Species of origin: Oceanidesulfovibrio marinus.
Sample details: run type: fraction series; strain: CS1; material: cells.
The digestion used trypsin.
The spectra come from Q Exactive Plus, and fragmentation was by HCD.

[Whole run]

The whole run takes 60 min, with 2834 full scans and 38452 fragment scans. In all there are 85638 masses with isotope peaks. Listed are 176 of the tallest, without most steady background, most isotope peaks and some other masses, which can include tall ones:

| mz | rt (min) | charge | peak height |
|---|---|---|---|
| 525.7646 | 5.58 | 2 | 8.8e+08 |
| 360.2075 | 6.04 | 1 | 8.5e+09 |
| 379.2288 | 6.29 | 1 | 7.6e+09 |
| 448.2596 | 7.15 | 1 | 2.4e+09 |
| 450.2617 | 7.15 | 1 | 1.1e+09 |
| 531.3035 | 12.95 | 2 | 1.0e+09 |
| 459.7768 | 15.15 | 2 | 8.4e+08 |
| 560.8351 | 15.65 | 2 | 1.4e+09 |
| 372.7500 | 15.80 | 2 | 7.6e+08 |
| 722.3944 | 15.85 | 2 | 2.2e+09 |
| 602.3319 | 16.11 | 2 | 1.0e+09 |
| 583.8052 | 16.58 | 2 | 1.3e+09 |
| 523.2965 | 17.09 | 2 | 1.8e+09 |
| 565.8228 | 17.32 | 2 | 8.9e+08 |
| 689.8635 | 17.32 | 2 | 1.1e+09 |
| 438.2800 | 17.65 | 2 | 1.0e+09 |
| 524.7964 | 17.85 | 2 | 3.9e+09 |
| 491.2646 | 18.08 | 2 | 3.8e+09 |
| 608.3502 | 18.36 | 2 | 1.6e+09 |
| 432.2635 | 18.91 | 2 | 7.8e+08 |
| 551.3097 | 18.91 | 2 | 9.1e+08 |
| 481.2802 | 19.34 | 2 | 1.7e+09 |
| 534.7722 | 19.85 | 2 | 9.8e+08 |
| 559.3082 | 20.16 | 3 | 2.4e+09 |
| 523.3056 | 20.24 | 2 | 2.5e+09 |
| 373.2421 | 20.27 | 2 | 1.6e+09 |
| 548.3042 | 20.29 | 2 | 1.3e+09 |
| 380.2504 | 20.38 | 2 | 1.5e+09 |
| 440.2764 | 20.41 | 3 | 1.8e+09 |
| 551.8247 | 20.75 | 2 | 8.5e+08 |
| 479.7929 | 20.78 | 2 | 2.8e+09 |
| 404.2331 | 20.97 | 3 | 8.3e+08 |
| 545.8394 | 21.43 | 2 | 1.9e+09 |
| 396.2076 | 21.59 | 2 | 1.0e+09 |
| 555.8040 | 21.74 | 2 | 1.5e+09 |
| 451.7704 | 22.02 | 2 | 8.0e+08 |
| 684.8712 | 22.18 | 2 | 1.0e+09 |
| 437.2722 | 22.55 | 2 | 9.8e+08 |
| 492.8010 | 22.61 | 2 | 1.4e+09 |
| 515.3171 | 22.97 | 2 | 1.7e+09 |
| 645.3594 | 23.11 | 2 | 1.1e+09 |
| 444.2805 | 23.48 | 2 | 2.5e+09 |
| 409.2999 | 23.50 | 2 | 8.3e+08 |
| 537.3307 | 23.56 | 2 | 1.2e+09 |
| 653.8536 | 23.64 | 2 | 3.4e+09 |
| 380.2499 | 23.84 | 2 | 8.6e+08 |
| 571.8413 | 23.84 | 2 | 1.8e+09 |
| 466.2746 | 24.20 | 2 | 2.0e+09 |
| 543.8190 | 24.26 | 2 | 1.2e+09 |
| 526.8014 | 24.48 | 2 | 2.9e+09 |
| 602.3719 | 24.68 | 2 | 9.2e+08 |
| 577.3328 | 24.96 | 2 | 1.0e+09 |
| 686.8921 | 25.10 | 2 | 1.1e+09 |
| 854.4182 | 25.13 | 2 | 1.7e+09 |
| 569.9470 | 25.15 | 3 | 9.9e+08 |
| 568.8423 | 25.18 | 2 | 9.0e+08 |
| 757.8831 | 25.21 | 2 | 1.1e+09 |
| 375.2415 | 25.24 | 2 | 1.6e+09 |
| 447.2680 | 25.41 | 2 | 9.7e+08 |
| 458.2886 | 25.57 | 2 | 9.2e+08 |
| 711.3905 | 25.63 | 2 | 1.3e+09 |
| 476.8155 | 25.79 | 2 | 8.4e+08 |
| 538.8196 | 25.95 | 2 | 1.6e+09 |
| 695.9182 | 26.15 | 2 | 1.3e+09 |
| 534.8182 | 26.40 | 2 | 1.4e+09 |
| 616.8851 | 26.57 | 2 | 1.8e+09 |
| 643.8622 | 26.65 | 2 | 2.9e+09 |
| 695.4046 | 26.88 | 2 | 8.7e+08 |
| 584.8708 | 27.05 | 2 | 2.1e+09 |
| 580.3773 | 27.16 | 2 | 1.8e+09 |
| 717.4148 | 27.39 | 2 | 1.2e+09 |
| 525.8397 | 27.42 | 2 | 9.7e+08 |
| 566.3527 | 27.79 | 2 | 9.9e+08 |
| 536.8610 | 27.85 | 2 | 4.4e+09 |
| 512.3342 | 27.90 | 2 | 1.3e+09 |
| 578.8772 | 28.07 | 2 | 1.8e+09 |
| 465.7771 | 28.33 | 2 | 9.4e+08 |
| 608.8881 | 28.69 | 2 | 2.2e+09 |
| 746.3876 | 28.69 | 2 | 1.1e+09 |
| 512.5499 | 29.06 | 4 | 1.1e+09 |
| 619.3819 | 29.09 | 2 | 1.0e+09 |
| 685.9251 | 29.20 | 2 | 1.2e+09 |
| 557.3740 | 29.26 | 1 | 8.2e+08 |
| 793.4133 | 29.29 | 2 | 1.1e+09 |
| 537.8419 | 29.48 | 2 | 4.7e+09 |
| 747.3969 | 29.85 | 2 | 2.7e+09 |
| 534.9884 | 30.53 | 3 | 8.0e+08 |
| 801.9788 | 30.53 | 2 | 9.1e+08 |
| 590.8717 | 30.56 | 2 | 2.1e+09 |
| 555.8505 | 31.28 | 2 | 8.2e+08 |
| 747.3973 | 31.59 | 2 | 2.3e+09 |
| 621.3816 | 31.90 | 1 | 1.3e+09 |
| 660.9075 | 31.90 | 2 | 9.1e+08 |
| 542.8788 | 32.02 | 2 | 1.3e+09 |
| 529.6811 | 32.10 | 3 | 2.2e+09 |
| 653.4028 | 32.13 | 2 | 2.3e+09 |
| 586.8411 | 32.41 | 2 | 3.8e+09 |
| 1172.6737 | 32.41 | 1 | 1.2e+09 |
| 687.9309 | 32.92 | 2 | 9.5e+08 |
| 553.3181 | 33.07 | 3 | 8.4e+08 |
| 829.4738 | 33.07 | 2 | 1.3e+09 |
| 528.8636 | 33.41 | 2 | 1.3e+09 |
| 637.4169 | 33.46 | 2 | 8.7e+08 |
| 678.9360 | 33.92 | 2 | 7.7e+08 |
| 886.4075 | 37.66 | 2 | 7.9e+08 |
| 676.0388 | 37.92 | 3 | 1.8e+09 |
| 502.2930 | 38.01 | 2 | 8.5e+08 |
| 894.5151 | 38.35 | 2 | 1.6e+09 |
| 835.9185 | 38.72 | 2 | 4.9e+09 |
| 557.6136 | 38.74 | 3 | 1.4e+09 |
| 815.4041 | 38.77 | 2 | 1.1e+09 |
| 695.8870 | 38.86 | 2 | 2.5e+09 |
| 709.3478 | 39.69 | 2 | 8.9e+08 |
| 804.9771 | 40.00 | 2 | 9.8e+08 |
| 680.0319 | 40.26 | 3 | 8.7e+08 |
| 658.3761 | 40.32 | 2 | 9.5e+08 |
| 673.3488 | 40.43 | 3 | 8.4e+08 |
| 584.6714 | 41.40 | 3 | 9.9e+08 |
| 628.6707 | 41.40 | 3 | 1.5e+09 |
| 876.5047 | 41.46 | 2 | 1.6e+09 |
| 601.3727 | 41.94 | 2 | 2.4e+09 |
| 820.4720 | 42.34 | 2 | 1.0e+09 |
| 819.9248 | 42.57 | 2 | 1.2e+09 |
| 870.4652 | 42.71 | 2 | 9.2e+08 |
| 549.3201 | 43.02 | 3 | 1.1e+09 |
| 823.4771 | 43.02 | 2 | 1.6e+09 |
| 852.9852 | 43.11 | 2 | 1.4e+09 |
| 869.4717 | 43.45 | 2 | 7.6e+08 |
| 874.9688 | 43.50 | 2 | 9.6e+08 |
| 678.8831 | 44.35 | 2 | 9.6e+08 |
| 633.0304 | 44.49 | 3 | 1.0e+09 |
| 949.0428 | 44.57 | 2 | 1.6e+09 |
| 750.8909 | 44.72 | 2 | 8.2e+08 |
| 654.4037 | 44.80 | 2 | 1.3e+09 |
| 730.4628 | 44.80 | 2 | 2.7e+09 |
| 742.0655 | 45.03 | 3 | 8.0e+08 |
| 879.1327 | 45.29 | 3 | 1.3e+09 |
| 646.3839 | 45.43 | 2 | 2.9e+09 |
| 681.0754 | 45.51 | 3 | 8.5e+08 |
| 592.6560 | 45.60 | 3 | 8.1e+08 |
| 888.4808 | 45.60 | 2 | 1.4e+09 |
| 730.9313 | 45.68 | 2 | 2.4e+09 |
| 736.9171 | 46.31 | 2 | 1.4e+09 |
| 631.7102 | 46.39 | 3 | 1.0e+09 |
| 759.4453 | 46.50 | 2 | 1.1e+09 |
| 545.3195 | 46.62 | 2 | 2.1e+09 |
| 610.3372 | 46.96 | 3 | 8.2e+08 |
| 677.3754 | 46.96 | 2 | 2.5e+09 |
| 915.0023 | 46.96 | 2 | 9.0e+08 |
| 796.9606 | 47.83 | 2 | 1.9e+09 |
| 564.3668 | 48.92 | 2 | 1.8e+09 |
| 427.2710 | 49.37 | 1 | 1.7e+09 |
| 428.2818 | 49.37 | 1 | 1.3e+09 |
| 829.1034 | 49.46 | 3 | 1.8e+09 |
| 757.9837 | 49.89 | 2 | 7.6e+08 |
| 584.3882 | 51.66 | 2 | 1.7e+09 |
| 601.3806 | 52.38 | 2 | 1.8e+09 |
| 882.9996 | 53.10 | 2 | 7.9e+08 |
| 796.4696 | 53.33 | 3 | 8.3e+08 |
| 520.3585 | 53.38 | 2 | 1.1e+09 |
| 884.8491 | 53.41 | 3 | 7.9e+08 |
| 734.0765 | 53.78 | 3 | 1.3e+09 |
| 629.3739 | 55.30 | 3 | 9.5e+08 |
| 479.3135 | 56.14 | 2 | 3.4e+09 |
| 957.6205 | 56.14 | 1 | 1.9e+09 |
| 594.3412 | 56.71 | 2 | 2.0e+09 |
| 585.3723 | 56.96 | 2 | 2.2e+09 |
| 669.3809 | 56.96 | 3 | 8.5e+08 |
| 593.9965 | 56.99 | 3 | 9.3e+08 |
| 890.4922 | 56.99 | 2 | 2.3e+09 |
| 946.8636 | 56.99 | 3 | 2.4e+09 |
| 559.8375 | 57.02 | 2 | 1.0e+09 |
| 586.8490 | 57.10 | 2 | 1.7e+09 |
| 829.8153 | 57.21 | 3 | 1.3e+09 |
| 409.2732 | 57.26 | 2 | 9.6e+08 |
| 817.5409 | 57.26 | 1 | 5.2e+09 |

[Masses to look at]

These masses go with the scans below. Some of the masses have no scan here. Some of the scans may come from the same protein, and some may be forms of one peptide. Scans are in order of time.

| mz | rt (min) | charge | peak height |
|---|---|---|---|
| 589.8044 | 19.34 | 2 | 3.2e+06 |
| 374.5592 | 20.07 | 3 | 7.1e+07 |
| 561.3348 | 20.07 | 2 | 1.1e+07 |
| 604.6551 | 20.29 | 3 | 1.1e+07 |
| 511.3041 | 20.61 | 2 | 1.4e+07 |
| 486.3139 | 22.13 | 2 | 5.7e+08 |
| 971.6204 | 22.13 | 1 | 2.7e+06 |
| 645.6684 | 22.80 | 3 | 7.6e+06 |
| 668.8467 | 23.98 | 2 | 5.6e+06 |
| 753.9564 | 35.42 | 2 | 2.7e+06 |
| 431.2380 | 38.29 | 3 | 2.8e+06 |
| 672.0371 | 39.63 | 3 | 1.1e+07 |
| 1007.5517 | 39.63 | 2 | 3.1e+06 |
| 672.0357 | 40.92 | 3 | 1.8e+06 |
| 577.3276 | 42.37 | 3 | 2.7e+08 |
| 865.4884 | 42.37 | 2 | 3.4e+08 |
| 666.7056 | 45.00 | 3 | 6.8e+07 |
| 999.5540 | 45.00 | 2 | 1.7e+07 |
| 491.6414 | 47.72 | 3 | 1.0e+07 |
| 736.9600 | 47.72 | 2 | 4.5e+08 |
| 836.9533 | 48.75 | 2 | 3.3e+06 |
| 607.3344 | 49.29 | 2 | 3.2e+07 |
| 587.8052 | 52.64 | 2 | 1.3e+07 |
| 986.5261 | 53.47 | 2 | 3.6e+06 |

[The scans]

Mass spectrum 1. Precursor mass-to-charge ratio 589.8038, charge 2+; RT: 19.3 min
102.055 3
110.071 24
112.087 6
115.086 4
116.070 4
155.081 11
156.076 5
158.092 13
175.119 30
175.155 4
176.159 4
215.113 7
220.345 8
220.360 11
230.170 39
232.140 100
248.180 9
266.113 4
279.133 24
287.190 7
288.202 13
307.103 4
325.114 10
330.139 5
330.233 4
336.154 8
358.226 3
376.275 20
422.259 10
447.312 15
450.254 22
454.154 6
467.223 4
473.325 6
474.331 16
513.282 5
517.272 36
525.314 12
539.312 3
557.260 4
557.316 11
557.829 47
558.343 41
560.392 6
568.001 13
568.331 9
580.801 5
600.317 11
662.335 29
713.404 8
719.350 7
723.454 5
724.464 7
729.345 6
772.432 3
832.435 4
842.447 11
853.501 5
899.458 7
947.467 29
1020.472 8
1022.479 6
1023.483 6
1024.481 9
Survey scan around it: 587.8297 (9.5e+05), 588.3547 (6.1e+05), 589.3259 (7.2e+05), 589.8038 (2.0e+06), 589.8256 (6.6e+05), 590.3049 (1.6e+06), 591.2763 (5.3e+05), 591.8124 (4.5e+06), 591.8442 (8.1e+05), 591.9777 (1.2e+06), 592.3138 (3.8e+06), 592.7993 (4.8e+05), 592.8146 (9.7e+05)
Peptide candidates: {"[TMT6plex]-GYPDGLDGR": "99%"}
Assignments: 175.119 (y1), 232.140 (y2), 517.272 (y5), 729.345 (y7), 287.190 (b1), 450.254 (b2), 662.335 (b4), 719.350 (b5), 832.435 (b6), 947.467 (b7), 158.092 (y1-NH3), 215.113 (y2-NH3), 330.139 (y3-NH3), 422.259 (a2), 580.801 (prec-H2O(2+)), 112.087 (immonium R-NH3), 230.170 (cleaved tag)

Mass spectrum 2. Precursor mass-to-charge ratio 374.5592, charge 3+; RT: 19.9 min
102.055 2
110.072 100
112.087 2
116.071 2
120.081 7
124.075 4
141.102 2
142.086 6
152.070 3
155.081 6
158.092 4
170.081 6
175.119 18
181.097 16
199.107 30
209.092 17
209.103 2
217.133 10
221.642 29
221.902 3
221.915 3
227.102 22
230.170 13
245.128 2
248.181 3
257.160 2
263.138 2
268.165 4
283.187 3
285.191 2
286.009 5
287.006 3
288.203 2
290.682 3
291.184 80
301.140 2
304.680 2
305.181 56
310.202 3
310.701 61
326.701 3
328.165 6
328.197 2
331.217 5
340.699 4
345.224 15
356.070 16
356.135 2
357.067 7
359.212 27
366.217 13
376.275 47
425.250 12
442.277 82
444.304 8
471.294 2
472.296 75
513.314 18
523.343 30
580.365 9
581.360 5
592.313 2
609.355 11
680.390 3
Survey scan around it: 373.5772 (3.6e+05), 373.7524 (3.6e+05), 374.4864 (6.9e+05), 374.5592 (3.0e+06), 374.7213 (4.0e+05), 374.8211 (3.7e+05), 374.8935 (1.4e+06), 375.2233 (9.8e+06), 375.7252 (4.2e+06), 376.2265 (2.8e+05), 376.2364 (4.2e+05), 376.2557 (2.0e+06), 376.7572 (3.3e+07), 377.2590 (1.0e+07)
Peptide candidates: {"[TMT6plex]-ELHAPGLR": "99%"}
Assignments: 175.119 (y1), 288.203 (y2), 345.224 (y3), 442.277 (y4), 221.642 (y4(2+)), 513.314 (y5), 257.160 (y5(2+)), 359.212 (b1), 472.296 (b2), 609.355 (b3), 305.181 (b3(2+)), 680.390 (b4), 340.699 (b4(2+)), 158.092 (y1-NH3), 328.197 (y3-NH3), 425.250 (y4-NH3), 331.217 (a1), 444.304 (a2), 581.360 (a3), 155.081 (internal PG), 209.103 (internal HA), 268.165 (internal PGL), 102.055 (immonium E), 110.072 (immonium H), 112.087 (immonium R-NH3), 230.170 (cleaved tag)

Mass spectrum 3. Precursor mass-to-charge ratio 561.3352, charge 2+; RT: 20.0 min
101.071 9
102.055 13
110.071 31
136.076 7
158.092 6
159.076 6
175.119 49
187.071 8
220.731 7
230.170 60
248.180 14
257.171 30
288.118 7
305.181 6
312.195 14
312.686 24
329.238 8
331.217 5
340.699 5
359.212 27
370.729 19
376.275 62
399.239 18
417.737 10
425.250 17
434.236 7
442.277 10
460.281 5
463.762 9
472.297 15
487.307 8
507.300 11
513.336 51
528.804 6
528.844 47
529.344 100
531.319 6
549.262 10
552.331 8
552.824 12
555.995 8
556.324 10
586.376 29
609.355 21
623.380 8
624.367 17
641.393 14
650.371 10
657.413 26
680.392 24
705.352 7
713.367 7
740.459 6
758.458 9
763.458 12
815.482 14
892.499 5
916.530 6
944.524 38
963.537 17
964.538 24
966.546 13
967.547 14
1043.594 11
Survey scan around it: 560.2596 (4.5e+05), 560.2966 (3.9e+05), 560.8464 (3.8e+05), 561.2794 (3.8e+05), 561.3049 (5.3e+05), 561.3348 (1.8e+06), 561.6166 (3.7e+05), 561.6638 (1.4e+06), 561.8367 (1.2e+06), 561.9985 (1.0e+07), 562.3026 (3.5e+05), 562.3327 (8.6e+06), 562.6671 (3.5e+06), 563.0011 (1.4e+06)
Same neutral mass as scan 2, in a different charge state and at about the same time. Recurring here: that scan's b1, b2, b3, b4, b4(2+), y1 and y4.
Peptide candidates: {"[TMT6plex]-ELHAPGLR": "99%"}
Assignments: 175.119 (y1), 442.277 (y4), 650.371 (y6), 763.458 (y7), 359.212 (b1), 472.297 (b2), 609.355 (b3), 680.392 (b4), 340.699 (b4(2+)), 417.737 (b6(2+)), 158.092 (y1-NH3), 425.250 (y4-NH3), 331.217 (a1), 552.331 (prec-H2O(2+)), 552.824 (prec-NH3(2+)), 102.055 (immonium E), 110.071 (immonium H), 230.170 (cleaved tag)

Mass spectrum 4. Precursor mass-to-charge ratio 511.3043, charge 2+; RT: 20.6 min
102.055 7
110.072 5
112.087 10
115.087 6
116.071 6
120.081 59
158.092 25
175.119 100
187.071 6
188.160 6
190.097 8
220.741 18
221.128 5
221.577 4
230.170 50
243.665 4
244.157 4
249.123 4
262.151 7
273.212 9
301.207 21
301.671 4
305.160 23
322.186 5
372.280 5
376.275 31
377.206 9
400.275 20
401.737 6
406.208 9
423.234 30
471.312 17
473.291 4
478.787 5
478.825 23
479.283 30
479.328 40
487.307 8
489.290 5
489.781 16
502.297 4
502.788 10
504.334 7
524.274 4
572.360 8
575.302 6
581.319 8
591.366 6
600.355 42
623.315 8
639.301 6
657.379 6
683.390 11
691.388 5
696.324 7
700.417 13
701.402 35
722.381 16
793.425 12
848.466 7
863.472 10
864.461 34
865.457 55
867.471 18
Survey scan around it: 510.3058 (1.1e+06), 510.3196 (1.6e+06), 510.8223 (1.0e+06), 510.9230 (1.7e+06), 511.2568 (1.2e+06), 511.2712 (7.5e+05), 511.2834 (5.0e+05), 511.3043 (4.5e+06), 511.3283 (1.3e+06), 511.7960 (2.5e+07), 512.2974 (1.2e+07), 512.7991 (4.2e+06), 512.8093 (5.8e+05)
Peptide candidates: {"[TMT6plex]-TAAQVFR": "45%", "something else": "55%"}
Assignments: 175.119 (y1), 322.186 (y2), 691.388 (y6), 473.291 (b3), 700.417 (b5), 158.092 (y1-NH3), 305.160 (y2-NH3), 683.390 (b5-NH3), 502.297 (prec-H2O(2+)), 502.788 (prec-NH3(2+)), 112.087 (immonium R-NH3), 120.081 (immonium F), 230.170 (cleaved tag)

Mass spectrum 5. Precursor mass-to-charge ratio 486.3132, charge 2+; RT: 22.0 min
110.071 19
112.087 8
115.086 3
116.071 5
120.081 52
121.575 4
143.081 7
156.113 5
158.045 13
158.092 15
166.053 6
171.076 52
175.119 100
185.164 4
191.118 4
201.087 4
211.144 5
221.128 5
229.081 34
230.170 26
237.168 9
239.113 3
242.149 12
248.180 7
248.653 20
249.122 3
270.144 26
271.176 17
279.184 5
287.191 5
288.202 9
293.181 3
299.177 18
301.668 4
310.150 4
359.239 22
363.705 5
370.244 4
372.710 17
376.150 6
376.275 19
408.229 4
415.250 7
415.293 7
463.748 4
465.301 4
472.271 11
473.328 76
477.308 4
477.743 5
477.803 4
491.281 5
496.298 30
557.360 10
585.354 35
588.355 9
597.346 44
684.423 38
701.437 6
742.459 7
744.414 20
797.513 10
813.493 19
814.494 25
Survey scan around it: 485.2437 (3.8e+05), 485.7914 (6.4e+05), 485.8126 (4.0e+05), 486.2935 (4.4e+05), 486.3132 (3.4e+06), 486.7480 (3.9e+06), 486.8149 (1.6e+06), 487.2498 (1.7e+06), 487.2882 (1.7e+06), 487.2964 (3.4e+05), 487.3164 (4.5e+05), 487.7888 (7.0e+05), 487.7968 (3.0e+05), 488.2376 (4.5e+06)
Peptide candidates: {"[TMT6plex]-GQGIVLR": "98%"}
Assignments: 175.119 (y1), 288.202 (y2), 287.191 (b1), 415.250 (b2), 472.271 (b3), 585.354 (b4), 684.423 (b5), 797.513 (b6), 158.092 (y1-NH3), 271.176 (y2-NH3), 370.244 (y3-NH3), 557.360 (a4), 477.308 (prec-H2O(2+)), 477.803 (prec-NH3(2+)), 112.087 (immonium R-NH3), 230.170 (cleaved tag)

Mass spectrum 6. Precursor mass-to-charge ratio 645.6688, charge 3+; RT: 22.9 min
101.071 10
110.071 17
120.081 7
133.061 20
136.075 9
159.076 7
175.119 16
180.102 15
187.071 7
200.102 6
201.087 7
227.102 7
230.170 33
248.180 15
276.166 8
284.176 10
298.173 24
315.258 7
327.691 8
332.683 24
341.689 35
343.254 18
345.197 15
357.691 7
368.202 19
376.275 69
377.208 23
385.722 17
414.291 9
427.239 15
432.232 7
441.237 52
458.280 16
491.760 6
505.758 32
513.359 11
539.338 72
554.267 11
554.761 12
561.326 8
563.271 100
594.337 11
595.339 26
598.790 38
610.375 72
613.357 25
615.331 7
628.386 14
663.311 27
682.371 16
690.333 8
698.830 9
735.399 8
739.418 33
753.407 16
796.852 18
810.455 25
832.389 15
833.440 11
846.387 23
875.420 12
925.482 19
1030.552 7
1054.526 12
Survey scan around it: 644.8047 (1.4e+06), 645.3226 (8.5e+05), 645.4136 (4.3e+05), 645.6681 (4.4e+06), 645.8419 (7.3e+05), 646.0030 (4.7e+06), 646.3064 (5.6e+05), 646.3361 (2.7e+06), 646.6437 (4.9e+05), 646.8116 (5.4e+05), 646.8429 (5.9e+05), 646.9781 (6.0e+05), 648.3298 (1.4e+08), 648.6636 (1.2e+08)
Peptide candidates: {"[TMT6plex]-DLHSAQEDAEAYK[TMT6plex]": "99%"}
Assignments: 376.275 (y1), 539.338 (y2), 610.375 (y3), 739.418 (y4), 810.455 (y5), 925.482 (y6), 1054.526 (y7), 345.197 (b1), 458.280 (b2), 595.339 (b3), 298.173 (b3(2+)), 682.371 (b4), 341.689 (b4(2+)), 753.407 (b5), 377.208 (b5(2+)), 441.237 (b6(2+)), 505.758 (b7(2+)), 563.271 (b8(2+)), 598.790 (b9(2+)), 663.311 (b10(2+)), 698.830 (b11(2+)), 332.683 (b4-H2O(2+)), 735.399 (b5-H2O), 368.202 (b5-H2O(2+)), 432.232 (b6-H2O(2+)), 554.267 (b8-H2O(2+)), 554.761 (b8-NH3(2+)), 159.076 (internal SA), 187.071 (internal DA), 200.102 (internal AQ), 201.087 (internal AE), 101.071 (immonium Q), 110.071 (immonium H), 136.075 (immonium Y), 230.170 (cleaved tag)

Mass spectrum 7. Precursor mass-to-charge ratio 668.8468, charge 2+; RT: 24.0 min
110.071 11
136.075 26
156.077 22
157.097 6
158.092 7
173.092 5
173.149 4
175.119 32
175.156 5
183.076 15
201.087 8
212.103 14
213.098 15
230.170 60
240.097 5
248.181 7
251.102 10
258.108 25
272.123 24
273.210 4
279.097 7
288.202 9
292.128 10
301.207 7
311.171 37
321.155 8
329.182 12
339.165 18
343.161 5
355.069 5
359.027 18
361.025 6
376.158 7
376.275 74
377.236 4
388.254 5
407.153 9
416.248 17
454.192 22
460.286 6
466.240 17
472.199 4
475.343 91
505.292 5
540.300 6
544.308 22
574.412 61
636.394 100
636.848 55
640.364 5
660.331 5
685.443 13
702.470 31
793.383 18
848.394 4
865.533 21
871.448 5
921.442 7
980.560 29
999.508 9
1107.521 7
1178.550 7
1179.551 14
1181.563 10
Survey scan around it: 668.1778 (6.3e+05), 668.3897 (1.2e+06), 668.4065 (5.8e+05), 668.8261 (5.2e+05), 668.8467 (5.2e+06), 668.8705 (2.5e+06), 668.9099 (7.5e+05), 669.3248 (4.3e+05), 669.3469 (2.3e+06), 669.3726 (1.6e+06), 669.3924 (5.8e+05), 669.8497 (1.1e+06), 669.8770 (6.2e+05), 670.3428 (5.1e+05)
Peptide candidates: {"[TMT6plex]-WQPTEGAYR": "99%"}
Assignments: 175.119 (y1), 466.240 (y4), 793.383 (y7), 921.442 (y8), 416.248 (b1), 544.308 (b2), 871.448 (b5), 999.508 (b7), 158.092 (y1-NH3), 321.155 (y2-NH3), 388.254 (a1), 660.331 (prec-NH3(2+)), 136.075 (immonium Y), 230.170 (cleaved tag)

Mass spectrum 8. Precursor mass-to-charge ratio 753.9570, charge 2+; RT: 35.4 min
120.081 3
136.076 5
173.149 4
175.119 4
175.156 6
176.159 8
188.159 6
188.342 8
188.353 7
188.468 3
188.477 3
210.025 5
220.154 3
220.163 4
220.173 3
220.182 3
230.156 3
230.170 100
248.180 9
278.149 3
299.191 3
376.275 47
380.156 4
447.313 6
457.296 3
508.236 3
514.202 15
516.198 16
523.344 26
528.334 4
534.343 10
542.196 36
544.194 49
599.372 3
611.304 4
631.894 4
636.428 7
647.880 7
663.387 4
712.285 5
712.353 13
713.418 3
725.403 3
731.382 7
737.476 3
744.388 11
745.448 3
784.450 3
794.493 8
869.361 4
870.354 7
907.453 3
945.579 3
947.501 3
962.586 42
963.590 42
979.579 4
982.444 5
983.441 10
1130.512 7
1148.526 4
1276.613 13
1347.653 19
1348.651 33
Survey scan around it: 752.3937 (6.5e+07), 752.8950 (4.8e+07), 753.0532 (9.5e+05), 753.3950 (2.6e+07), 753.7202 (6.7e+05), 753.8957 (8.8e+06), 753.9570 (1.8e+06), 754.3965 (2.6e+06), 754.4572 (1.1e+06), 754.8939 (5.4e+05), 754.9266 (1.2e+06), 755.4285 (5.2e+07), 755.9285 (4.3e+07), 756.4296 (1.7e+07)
Peptide candidates: {"[TMT6plex]-NLAANAYALK[TMT6plex]": "90%"}
Assignments: 376.275 (y1), 794.493 (y5), 979.579 (y7), 457.296 (b2), 528.334 (b3), 599.372 (b4), 713.418 (b5), 784.450 (b6), 947.501 (b7), 745.448 (prec-NH3(2+)), 136.076 (immonium Y), 230.170 (cleaved tag)

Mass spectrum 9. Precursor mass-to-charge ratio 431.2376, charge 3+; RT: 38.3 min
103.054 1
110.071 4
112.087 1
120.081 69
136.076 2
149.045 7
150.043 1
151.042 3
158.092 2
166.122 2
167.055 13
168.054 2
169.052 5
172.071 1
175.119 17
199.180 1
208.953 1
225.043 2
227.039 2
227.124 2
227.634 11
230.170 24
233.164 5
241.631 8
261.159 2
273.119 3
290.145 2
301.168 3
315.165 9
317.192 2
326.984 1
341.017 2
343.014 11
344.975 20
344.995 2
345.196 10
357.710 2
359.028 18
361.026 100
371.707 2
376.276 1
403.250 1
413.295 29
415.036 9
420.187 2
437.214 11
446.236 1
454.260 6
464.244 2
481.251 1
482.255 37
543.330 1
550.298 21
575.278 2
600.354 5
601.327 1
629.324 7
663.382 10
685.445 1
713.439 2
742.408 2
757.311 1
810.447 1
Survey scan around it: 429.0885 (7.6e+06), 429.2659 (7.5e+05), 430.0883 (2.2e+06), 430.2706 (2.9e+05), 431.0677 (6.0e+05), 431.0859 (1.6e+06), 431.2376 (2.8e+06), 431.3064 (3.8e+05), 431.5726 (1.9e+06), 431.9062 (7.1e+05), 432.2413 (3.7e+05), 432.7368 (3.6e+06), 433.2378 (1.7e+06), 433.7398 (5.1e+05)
Peptide candidates: {"[TMT6plex]-DHFLLFDR": "99%"}
Assignments: 175.119 (y1), 290.145 (y2), 437.214 (y3), 550.298 (y4), 663.382 (y5), 810.447 (y6), 345.196 (b1), 482.255 (b2), 241.631 (b2(2+)), 629.324 (b3), 315.165 (b3(2+)), 742.408 (b4), 371.707 (b4(2+)), 158.092 (y1-NH3), 273.119 (y2-NH3), 420.187 (y3-NH3), 464.244 (b2-H2O), 454.260 (a2), 601.327 (a3), 233.164 (internal FL-CO), 261.159 (internal FL), 110.071 (immonium H), 112.087 (immonium R-NH3), 120.081 (immonium F), 230.170 (cleaved tag)

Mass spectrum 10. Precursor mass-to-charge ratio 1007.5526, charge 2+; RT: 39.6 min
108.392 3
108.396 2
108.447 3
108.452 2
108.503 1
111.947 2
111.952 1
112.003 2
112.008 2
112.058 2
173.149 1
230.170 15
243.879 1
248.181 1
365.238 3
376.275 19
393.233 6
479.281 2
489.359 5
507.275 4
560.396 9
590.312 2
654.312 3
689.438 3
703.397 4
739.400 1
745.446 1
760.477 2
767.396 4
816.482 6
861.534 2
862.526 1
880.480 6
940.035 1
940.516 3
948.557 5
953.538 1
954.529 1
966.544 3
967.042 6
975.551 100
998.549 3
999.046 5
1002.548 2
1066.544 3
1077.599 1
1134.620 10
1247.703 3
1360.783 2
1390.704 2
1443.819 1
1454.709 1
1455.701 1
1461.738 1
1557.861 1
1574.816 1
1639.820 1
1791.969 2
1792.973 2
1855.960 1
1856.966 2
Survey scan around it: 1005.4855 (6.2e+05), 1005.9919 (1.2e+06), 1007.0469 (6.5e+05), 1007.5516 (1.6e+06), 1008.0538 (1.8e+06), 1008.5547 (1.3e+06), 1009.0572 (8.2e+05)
Peptide candidates: {"[TMT6plex]-YNM[Oxidation]LIGESTAEAIK[TMT6plex]": "99%"}
Assignments: 376.275 (y1), 489.359 (y2), 560.396 (y3), 689.438 (y4), 760.477 (y5), 948.557 (y7), 1077.599 (y8), 1134.620 (y9), 1247.703 (y10), 1360.783 (y11), 393.233 (b1), 507.275 (b2), 654.312 (b3), 767.396 (b4), 880.480 (b5), 1066.544 (b7), 1454.709 (b11), 1443.819 (y12-CH4SO), 1557.861 (y13-CH4SO), 590.312 (b3-CH4SO), 703.397 (b4-CH4SO), 816.482 (b5-CH4SO), 1002.548 (b7-CH4SO), 1390.704 (b11-CH4SO), 1461.738 (b12-CH4SO), 1574.816 (b13-CH4SO), 365.238 (a1), 479.281 (a2), 739.400 (a4), 975.551 (prec-CH4SO(2+)), 998.549 (prec-H2O(2+)), 999.046 (prec-NH3(2+)), 230.170 (cleaved tag), 1455.701 (b11 13C)

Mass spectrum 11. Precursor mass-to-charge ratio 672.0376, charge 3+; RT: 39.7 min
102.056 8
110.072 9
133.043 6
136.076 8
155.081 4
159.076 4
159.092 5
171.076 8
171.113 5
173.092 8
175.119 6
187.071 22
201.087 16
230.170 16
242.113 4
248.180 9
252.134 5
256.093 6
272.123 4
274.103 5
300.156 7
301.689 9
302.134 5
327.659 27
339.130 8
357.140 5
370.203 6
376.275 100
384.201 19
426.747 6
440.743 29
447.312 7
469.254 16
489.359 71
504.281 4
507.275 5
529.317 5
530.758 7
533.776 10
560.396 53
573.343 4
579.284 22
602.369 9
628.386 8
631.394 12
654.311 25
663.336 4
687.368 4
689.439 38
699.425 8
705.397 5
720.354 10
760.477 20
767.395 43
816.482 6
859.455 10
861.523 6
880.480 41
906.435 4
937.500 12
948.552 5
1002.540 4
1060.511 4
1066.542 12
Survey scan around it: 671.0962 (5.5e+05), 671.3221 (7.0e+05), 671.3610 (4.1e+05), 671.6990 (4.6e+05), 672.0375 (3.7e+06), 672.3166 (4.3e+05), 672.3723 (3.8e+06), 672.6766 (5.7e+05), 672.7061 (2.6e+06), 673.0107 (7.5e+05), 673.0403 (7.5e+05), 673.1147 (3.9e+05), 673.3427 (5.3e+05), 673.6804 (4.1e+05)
Same neutral mass as scan 10, at another charge and at about the same time. Recurring here: that scan's b5, b7, y1, y2, y3, y4, y5 and y7.
Peptide candidates: {"[TMT6plex]-YNM[Oxidation]LIGESTAEAIK[TMT6plex]": "99%"}
Assignments: 376.275 (y1), 489.359 (y2), 560.396 (y3), 689.439 (y4), 760.477 (y5), 861.523 (y6), 948.552 (y7), 507.275 (b2), 654.311 (b3), 767.395 (b4), 880.480 (b5), 937.500 (b6), 1066.542 (b7), 816.482 (b5-CH4SO), 1002.540 (b7-CH4SO), 155.081 (internal TA-H2O), 159.076 (internal GE-CO), 171.113 (internal IG), 173.092 (internal TA), 187.071 (internal GE), 201.087 (internal AE), 256.093 (internal GES-H2O), 272.123 (internal AEA), 274.103 (internal GES), 300.156 (internal IGE), 302.134 (internal TAE), 102.056 (immonium E), 136.076 (immonium Y), 230.170 (cleaved tag)

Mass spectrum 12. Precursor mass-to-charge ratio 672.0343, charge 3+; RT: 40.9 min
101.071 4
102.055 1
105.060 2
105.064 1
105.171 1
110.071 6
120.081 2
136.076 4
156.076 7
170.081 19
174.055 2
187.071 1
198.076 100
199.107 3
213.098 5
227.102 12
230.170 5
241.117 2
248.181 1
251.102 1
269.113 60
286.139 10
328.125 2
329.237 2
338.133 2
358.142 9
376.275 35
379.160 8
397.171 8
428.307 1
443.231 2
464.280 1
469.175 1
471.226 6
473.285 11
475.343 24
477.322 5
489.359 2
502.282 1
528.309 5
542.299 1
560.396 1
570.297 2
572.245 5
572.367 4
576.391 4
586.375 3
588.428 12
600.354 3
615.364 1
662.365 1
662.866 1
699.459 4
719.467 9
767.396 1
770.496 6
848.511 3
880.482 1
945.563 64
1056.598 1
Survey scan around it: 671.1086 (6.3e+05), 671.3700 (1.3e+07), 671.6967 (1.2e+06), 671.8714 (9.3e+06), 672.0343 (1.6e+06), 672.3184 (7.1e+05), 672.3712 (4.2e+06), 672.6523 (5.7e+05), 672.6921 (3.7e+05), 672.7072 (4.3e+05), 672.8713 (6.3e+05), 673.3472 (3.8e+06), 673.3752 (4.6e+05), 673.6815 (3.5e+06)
The same neutral mass as scan 10, at another charge. Shared peaks include that scan's b4, b5, y1, y2 and y3.
Peptide candidates: {"[TMT6plex]-YNM[Oxidation]LIGESTAEAIK[TMT6plex]": "90%"}
Assignments: 376.275 (y1), 489.359 (y2), 560.396 (y3), 767.396 (b4), 880.482 (b5), 102.055 (immonium E), 136.076 (immonium Y), 230.170 (cleaved tag)

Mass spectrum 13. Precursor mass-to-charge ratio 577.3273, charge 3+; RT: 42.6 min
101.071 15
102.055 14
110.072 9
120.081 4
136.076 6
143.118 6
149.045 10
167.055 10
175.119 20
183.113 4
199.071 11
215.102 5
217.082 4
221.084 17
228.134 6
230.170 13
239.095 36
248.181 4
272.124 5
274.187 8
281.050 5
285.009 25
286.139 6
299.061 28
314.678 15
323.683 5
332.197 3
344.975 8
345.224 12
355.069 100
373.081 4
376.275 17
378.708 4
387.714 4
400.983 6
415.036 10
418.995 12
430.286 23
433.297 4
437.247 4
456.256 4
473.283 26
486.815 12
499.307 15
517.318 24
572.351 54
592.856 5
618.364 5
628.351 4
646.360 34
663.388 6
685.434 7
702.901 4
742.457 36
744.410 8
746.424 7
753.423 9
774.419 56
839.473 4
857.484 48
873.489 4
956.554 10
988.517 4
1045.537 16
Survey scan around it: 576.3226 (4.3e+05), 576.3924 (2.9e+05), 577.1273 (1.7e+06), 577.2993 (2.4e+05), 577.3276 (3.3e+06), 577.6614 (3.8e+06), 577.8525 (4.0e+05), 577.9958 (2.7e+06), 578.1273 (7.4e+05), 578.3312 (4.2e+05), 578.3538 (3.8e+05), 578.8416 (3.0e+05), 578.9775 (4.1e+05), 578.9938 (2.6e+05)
Peptide candidates: {"[TMT6plex]-SISEQVDGIVQAVR": "99%"}
Assignments: 175.119 (y1), 274.187 (y2), 345.224 (y3), 473.283 (y4), 572.351 (y5), 685.434 (y6), 742.457 (y7), 857.484 (y8), 956.554 (y9), 430.286 (b2), 517.318 (b3), 646.360 (b4), 774.419 (b5), 873.489 (b6), 988.517 (b7), 1045.537 (b8), 456.256 (y4-NH3), 839.473 (y8-H2O), 499.307 (b3-H2O), 628.351 (b4-H2O), 618.364 (a4), 746.424 (a5), 199.071 (internal SE-H2O), 215.102 (internal VD), 217.082 (internal SE), 228.134 (internal QV), 272.124 (internal VDG), 286.139 (internal DGI), 101.071 (immonium Q), 102.055 (immonium E), 230.170 (cleaved tag)

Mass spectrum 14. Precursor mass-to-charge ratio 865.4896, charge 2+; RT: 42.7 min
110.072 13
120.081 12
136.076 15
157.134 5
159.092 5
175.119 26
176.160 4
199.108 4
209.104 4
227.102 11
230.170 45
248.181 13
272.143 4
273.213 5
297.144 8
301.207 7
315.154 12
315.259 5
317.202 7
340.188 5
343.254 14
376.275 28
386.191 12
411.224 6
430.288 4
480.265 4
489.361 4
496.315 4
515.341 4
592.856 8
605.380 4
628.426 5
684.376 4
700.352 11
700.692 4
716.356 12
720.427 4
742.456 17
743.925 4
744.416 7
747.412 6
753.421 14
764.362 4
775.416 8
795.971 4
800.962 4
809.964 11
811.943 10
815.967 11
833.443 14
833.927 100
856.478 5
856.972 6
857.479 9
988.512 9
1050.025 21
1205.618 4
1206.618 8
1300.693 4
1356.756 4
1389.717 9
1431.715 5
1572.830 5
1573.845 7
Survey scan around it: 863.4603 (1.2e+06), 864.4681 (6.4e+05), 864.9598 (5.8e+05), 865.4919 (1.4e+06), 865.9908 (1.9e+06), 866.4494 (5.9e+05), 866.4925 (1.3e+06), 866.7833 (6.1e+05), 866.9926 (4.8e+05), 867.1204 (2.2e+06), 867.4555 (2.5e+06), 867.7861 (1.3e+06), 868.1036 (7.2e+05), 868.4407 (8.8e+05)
Same neutral mass as scan 13, in a different charge state and at about the same time. Recurring here: that scan's b2, b7, y1, y7 and y8.
Peptide candidates: {"[TMT6plex]-SISEQVDGIVQAVR": "90%"}
Assignments: 175.119 (y1), 742.456 (y7), 857.479 (y8), 1300.693 (y12), 317.202 (b1), 430.288 (b2), 988.512 (b7), 856.478 (prec-H2O(2+)), 856.972 (prec-NH3(2+)), 230.170 (cleaved tag)

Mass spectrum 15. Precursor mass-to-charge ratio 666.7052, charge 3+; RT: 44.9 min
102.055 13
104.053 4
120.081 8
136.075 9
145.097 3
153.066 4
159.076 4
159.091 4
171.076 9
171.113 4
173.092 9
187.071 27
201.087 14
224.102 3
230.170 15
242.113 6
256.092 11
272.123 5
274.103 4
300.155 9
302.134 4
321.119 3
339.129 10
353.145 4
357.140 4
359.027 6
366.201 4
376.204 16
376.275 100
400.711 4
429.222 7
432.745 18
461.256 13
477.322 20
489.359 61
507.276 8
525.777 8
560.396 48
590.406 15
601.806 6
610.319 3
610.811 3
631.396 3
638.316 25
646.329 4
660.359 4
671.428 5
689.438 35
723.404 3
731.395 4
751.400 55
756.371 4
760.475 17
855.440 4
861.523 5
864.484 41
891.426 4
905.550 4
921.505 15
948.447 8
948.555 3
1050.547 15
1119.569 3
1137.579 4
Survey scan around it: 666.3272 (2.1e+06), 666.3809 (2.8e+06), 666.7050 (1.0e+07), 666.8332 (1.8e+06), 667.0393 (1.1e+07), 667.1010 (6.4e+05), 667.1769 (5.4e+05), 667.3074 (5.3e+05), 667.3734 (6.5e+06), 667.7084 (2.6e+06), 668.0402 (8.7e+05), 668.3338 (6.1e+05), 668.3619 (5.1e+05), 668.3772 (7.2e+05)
Against scan 12, this peptide measures about 15.99 Da lighter. Recurring here: scan 12's y1, y2 and y3. Shifted by that mass: scan 12's b4 to 751.400, b5 to 864.484.
Peptide candidates: {"[TMT6plex]-YNMLIGESTAEAIK[TMT6plex]": "99%"}
Assignments: 376.275 (y1), 489.359 (y2), 560.396 (y3), 689.438 (y4), 760.475 (y5), 861.523 (y6), 948.555 (y7), 507.276 (b2), 638.316 (b3), 751.400 (b4), 864.484 (b5), 921.505 (b6), 1050.547 (b7), 1137.579 (b8), 671.428 (y4-H2O), 1119.569 (b8-H2O), 610.319 (a3), 723.404 (a4), 145.097 (internal TA-CO), 159.076 (internal GE-CO), 171.113 (internal IG), 173.092 (internal TA), 187.071 (internal GE), 201.087 (internal AE), 256.092 (internal GES-H2O), 272.123 (internal AEA), 274.103 (internal GES), 300.155 (internal IGE), 302.134 (internal TAE), 102.055 (immonium E), 104.053 (immonium M), 136.075 (immonium Y), 230.170 (cleaved tag)

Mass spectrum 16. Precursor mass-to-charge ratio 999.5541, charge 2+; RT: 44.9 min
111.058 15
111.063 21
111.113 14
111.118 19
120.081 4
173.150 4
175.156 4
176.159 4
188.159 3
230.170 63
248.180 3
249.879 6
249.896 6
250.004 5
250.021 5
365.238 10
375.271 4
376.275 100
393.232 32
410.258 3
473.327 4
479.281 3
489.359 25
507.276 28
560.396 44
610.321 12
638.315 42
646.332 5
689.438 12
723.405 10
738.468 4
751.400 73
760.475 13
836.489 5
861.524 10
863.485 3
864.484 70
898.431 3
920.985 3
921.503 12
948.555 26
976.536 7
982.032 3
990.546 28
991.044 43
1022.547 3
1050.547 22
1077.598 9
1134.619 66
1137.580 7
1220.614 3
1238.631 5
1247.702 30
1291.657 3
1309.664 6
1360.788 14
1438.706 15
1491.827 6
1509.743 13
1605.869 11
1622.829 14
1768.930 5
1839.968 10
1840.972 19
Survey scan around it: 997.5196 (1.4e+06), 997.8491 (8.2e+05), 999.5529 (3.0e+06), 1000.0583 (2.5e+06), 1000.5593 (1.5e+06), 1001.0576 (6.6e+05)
The same neutral mass as scan 15, at another charge and at about the same time. The peaks in common include scan 15's b8, y1, y2, y3, y4, y5, y6 and y7.
Peptide candidates: {"[TMT6plex]-YNMLIGESTAEAIK[TMT6plex]": "99%"}
Assignments: 376.275 (y1), 489.359 (y2), 560.396 (y3), 689.438 (y4), 760.475 (y5), 861.524 (y6), 948.555 (y7), 1077.598 (y8), 1134.619 (y9), 1247.702 (y10), 1360.788 (y11), 1491.827 (y12), 1605.869 (y13), 393.232 (b1), 507.276 (b2), 638.315 (b3), 751.400 (b4), 864.484 (b5), 921.503 (b6), 1050.547 (b7), 1137.580 (b8), 1238.631 (b9), 1309.664 (b10), 1438.706 (b11), 1509.743 (b12), 1622.829 (b13), 1220.614 (b9-H2O), 1291.657 (b10-H2O), 365.238 (a1), 479.281 (a2), 610.321 (a3), 723.405 (a4), 836.489 (a5), 1022.547 (a7), 990.546 (prec-H2O(2+)), 991.044 (prec-NH3(2+)), 230.170 (cleaved tag)

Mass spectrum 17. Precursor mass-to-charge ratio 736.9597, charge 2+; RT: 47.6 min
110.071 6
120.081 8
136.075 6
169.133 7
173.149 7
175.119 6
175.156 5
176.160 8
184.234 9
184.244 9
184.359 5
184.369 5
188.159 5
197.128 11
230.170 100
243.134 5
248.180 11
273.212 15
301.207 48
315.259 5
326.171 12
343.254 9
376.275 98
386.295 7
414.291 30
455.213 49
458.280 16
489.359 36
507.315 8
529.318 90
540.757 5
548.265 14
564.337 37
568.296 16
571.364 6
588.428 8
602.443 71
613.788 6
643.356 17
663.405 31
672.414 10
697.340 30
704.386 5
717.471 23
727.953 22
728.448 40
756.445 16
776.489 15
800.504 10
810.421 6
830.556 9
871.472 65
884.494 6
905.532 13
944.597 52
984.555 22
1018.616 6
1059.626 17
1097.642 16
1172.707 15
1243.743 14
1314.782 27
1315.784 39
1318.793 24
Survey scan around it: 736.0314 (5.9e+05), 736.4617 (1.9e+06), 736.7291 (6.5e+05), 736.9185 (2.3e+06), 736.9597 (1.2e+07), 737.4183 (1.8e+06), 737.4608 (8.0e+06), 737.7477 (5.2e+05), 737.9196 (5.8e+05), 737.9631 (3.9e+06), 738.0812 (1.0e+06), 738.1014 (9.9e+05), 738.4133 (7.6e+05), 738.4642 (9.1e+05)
Peptide candidates: {"[TMT6plex]-ALDNLDILK[TMT6plex]": "99%"}
Assignments: 376.275 (y1), 489.359 (y2), 602.443 (y3), 717.471 (y4), 830.556 (y5), 944.597 (y6), 1059.626 (y7), 1172.707 (y8), 301.207 (b1), 414.291 (b2), 529.318 (b3), 643.356 (b4), 756.445 (b5), 871.472 (b6), 984.555 (b7), 1097.642 (b8), 273.212 (a1), 386.295 (a2), 727.953 (prec-H2O(2+)), 728.448 (prec-NH3(2+)), 230.170 (cleaved tag)
Probable second peptide in the scan: [TMT6plex]-IDITPDVLK[TMT6plex]/2 at m/z 736.46, with 458.280 (b2), 571.364 (b3), 588.428 (y3), 672.414 (b4), 800.504 (y5), 884.494 (b6)

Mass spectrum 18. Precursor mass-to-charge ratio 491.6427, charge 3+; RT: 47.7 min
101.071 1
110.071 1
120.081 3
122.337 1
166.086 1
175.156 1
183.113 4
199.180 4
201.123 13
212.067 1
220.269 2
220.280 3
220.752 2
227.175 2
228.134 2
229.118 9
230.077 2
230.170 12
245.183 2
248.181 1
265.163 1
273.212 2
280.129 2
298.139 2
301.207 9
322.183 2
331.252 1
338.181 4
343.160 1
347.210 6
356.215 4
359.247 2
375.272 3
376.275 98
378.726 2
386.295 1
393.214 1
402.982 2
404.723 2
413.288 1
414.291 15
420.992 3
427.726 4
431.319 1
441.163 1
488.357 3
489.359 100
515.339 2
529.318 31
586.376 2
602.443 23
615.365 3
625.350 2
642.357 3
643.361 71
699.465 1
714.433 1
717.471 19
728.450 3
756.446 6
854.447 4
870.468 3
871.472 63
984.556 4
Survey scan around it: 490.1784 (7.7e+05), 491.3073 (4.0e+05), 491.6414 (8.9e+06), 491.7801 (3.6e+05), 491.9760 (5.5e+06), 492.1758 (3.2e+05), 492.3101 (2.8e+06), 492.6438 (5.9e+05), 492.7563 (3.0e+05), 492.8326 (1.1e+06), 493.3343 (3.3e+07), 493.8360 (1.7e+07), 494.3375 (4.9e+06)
Same neutral mass as scan 17, in a different charge state and at about the same time. Shared peaks include that scan's b4, b5, b6, b7, y1, y2, y3 and y4.
Peptide candidates: {"[TMT6plex]-ALDNLDILK[TMT6plex]": "99%"}
Assignments: 376.275 (y1), 489.359 (y2), 245.183 (y2(2+)), 602.443 (y3), 717.471 (y4), 301.207 (b1), 414.291 (b2), 529.318 (b3), 643.361 (b4), 756.446 (b5), 871.472 (b6), 984.556 (b7), 359.247 (y1-NH3), 699.465 (y4-H2O), 625.350 (b4-H2O), 854.447 (b6-NH3), 273.212 (a1), 386.295 (a2), 615.365 (a4), 728.450 (a5), 199.180 (internal IL-CO), 201.123 (internal LD-CO), 227.175 (internal IL), 228.134 (internal NL), 229.118 (internal LD), 230.077 (internal DN), 343.160 (internal LDN), 230.170 (cleaved tag)

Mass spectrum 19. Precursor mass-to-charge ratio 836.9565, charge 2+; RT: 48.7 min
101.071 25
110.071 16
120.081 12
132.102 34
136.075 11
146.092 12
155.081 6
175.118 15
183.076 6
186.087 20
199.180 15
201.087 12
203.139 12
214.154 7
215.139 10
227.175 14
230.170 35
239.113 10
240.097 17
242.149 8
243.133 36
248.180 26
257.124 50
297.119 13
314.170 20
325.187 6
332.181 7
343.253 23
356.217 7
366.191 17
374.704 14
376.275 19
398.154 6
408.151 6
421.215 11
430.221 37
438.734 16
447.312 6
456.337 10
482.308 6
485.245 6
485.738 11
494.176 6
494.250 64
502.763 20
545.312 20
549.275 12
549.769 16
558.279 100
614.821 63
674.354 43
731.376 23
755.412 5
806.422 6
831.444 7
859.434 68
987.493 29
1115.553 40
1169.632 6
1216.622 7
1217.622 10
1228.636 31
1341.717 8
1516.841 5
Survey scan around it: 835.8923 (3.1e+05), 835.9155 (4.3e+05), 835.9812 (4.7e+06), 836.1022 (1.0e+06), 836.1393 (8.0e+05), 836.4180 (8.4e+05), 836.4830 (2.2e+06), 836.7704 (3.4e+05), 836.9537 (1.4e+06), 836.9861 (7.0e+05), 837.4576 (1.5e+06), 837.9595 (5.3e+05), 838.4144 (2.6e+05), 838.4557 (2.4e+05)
Peptide candidates: {"[TMT6plex]-LSDEGQQQLIEAL": "99%"}
Assignments: 132.102 (y1), 203.139 (y2), 332.181 (y3), 343.253 (b1), 545.312 (b3), 674.354 (b4), 731.376 (b5), 859.434 (b6), 987.493 (b7), 1115.553 (b8), 1228.636 (b9), 1341.717 (b10), 314.170 (y3-H2O), 831.444 (a6), 356.217 (internal LIE), 101.071 (immonium Q), 230.170 (cleaved tag)

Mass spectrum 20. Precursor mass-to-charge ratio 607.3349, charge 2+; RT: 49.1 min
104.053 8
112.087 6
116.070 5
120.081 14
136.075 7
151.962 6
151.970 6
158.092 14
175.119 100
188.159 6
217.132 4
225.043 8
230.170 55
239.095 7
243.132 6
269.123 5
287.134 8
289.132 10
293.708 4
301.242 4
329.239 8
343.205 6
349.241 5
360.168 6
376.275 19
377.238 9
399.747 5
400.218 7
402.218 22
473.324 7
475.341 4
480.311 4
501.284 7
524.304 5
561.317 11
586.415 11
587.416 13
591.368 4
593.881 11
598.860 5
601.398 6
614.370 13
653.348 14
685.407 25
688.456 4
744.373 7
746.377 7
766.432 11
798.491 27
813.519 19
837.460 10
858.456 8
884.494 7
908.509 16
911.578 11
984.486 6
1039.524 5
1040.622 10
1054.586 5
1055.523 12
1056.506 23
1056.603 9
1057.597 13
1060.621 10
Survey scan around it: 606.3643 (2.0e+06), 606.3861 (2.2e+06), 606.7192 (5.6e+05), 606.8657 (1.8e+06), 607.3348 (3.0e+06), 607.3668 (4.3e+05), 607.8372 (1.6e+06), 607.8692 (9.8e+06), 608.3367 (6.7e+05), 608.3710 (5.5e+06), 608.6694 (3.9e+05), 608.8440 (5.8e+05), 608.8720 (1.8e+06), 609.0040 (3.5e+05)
Peptide candidates: {"[TMT6plex]-FFELAAMR": "99%"}
Assignments: 175.119 (y1), 561.317 (y5), 377.238 (b1), 524.304 (b2), 653.348 (b3), 766.432 (b4), 908.509 (b6), 158.092 (y1-NH3), 289.132 (y2-NH3), 360.168 (y3-NH3), 349.241 (a1), 104.053 (immonium M), 112.087 (immonium R-NH3), 120.081 (immonium F), 230.170 (cleaved tag)
Probable second peptide in the scan: [TMT6plex]-GDVLALLER/2 at m/z 607.87, with 402.218 (b2), 501.284 (b3), 614.370 (b4), 685.407 (b5), 798.491 (b6), 813.519 (y7), 911.578 (b7), 1040.622 (b8)

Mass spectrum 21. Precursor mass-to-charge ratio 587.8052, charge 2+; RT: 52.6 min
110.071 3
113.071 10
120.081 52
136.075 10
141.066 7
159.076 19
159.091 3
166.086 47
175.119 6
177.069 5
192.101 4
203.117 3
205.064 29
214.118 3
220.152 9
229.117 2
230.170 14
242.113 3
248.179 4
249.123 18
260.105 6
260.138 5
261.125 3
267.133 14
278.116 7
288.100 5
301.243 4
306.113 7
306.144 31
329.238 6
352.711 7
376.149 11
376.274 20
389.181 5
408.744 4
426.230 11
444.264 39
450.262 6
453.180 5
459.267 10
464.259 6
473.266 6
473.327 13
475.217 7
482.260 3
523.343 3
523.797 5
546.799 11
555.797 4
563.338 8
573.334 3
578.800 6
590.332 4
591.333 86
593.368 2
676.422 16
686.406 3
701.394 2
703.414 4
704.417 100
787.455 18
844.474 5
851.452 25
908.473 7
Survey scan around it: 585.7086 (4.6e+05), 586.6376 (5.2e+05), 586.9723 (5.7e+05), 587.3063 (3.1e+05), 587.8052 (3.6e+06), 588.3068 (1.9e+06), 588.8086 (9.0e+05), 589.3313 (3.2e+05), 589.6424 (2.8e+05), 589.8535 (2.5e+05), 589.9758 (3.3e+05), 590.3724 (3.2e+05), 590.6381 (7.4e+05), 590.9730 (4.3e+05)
Peptide candidates: not identified

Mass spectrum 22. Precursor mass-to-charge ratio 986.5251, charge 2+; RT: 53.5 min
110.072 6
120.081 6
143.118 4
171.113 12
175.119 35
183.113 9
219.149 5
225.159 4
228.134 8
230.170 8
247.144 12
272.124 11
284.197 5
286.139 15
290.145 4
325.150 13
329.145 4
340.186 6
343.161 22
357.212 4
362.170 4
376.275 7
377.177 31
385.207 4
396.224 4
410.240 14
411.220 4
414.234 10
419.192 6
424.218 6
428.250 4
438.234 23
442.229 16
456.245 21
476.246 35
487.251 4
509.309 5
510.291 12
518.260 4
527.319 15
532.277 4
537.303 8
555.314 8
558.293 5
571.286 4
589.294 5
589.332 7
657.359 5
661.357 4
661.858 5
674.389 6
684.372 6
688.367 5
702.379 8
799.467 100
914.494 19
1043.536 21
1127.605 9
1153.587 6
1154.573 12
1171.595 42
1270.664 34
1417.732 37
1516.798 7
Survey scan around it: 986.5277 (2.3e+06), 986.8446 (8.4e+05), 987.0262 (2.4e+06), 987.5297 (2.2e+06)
Peptide candidates: {"LGLGDVFVQEDPLIVSDR": "99%"}
Assignments: 175.119 (y1), 290.145 (y2), 377.177 (y3), 476.246 (y4), 589.332 (y5), 799.467 (y7), 914.494 (y8), 1043.536 (y9), 1171.595 (y10), 1270.664 (y11), 1417.732 (y12), 1516.798 (y13), 171.113 (b2), 284.197 (b3), 456.245 (b5), 555.314 (b6), 702.379 (b7), 1153.587 (y10-H2O), 1154.573 (y10-NH3), 438.234 (b5-H2O), 537.303 (b6-H2O), 684.372 (b7-H2O), 143.118 (a2), 428.250 (a5), 527.319 (a6), 674.389 (a7), 219.149 (internal VF-CO), 228.134 (internal VQ), 247.144 (internal VF), 272.124 (internal GDV), 286.139 (internal LGD), 343.161 (internal GLGD), 362.170 (internal DVF), 385.207 (internal LGDV), 419.192 (internal GDVF), 120.081 (immonium F)

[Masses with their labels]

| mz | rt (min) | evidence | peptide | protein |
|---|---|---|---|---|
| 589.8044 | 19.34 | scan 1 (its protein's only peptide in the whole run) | [TMT6plex]-GYPDGLDGR | HD family phosphohydrolase (A0A6P1ZDN7) (rests on one peptide) |
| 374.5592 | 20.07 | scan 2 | [TMT6plex]-ELHAPGLR | asparagine synthase (glutamine-hydrolyzing) (A0ABX6NJZ8) |
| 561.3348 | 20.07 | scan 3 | [TMT6plex]-ELHAPGLR | asparagine synthase (glutamine-hydrolyzing) (A0ABX6NJZ8) |
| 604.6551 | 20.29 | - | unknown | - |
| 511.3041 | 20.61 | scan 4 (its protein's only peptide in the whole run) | [TMT6plex]-TAAQVFR (only a guess) | Sugar transferase (A0ABX6NIC5), if the peptide is right (rests on one peptide) |
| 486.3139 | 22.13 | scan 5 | [TMT6plex]-GQGIVLR | mreB |
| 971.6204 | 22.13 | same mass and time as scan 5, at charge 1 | [TMT6plex]-GQGIVLR | mreB |
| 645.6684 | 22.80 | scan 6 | [TMT6plex]-DLHSAQEDAEAYK[TMT6plex] | Uncharacterized protein (A0ABX6NJM2) |
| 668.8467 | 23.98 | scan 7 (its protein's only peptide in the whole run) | [TMT6plex]-WQPTEGAYR | Uncharacterized protein (A0A6P1ZJ42) (rests on one peptide) |
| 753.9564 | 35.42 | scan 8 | [TMT6plex]-NLAANAYALK[TMT6plex] | HDOD domain-containing protein (A0A6P1ZPL7) |
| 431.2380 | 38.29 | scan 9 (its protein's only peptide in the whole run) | [TMT6plex]-DHFLLFDR | Biotin--protein ligase (A0ABX6NIS3) (rests on one peptide) |
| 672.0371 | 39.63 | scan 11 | [TMT6plex]-YNM[Oxidation]LIGESTAEAIK[TMT6plex] | mreB |
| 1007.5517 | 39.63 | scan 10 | [TMT6plex]-YNM[Oxidation]LIGESTAEAIK[TMT6plex] | mreB |
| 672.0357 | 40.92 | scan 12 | [TMT6plex]-YNM[Oxidation]LIGESTAEAIK[TMT6plex] | mreB |
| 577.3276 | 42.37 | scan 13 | [TMT6plex]-SISEQVDGIVQAVR | mreB |
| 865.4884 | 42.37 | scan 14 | [TMT6plex]-SISEQVDGIVQAVR | mreB |
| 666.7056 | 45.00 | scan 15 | [TMT6plex]-YNMLIGESTAEAIK[TMT6plex] | mreB |
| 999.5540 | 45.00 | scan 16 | [TMT6plex]-YNMLIGESTAEAIK[TMT6plex] | mreB |
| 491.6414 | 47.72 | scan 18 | [TMT6plex]-ALDNLDILK[TMT6plex] | mreB |
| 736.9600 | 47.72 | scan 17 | [TMT6plex]-ALDNLDILK[TMT6plex] | mreB |
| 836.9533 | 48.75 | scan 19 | [TMT6plex]-LSDEGQQQLIEAL | Uncharacterized protein (A0ABX6NJM2) |
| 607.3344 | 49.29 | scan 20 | [TMT6plex]-FFELAAMR | HDOD domain-containing protein (A0A6P1ZPL7) |
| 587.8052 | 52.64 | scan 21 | unknown | - |
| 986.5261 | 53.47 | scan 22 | LGLGDVFVQEDPLIVSDR | asparagine synthase (glutamine-hydrolyzing) (A0ABX6NJZ8) |

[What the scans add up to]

- Scans 2, 3 and 22: 2 peptides of asparagine synthase (glutamine-hydrolyzing) (E8L03_19605, A0ABX6NJZ8). These scans cover residues 85-102 and 493-500 of its 538 residues.
- Scans 5, 10, 11, 12, 13, 14, 15, 16, 17 and 18: 4 peptides of Cell shape-determining protein MreB (mreB, A0A6P1ZK34). These scans cover residues 31-37, 207-220, 259-272 and 332-340 of its 345 residues.
- Scans 6 and 19: 2 peptides of Uncharacterized protein (E8L03_18490, A0ABX6NJM2). These scans cover residues 45-57 and 81-93 of its 145 residues.
- Scans 8 and 20: 2 peptides of HDOD domain-containing protein (DQK91_00545, A0A6P1ZPL7). These scans cover residues 52-61 and 304-311 of its 414 residues.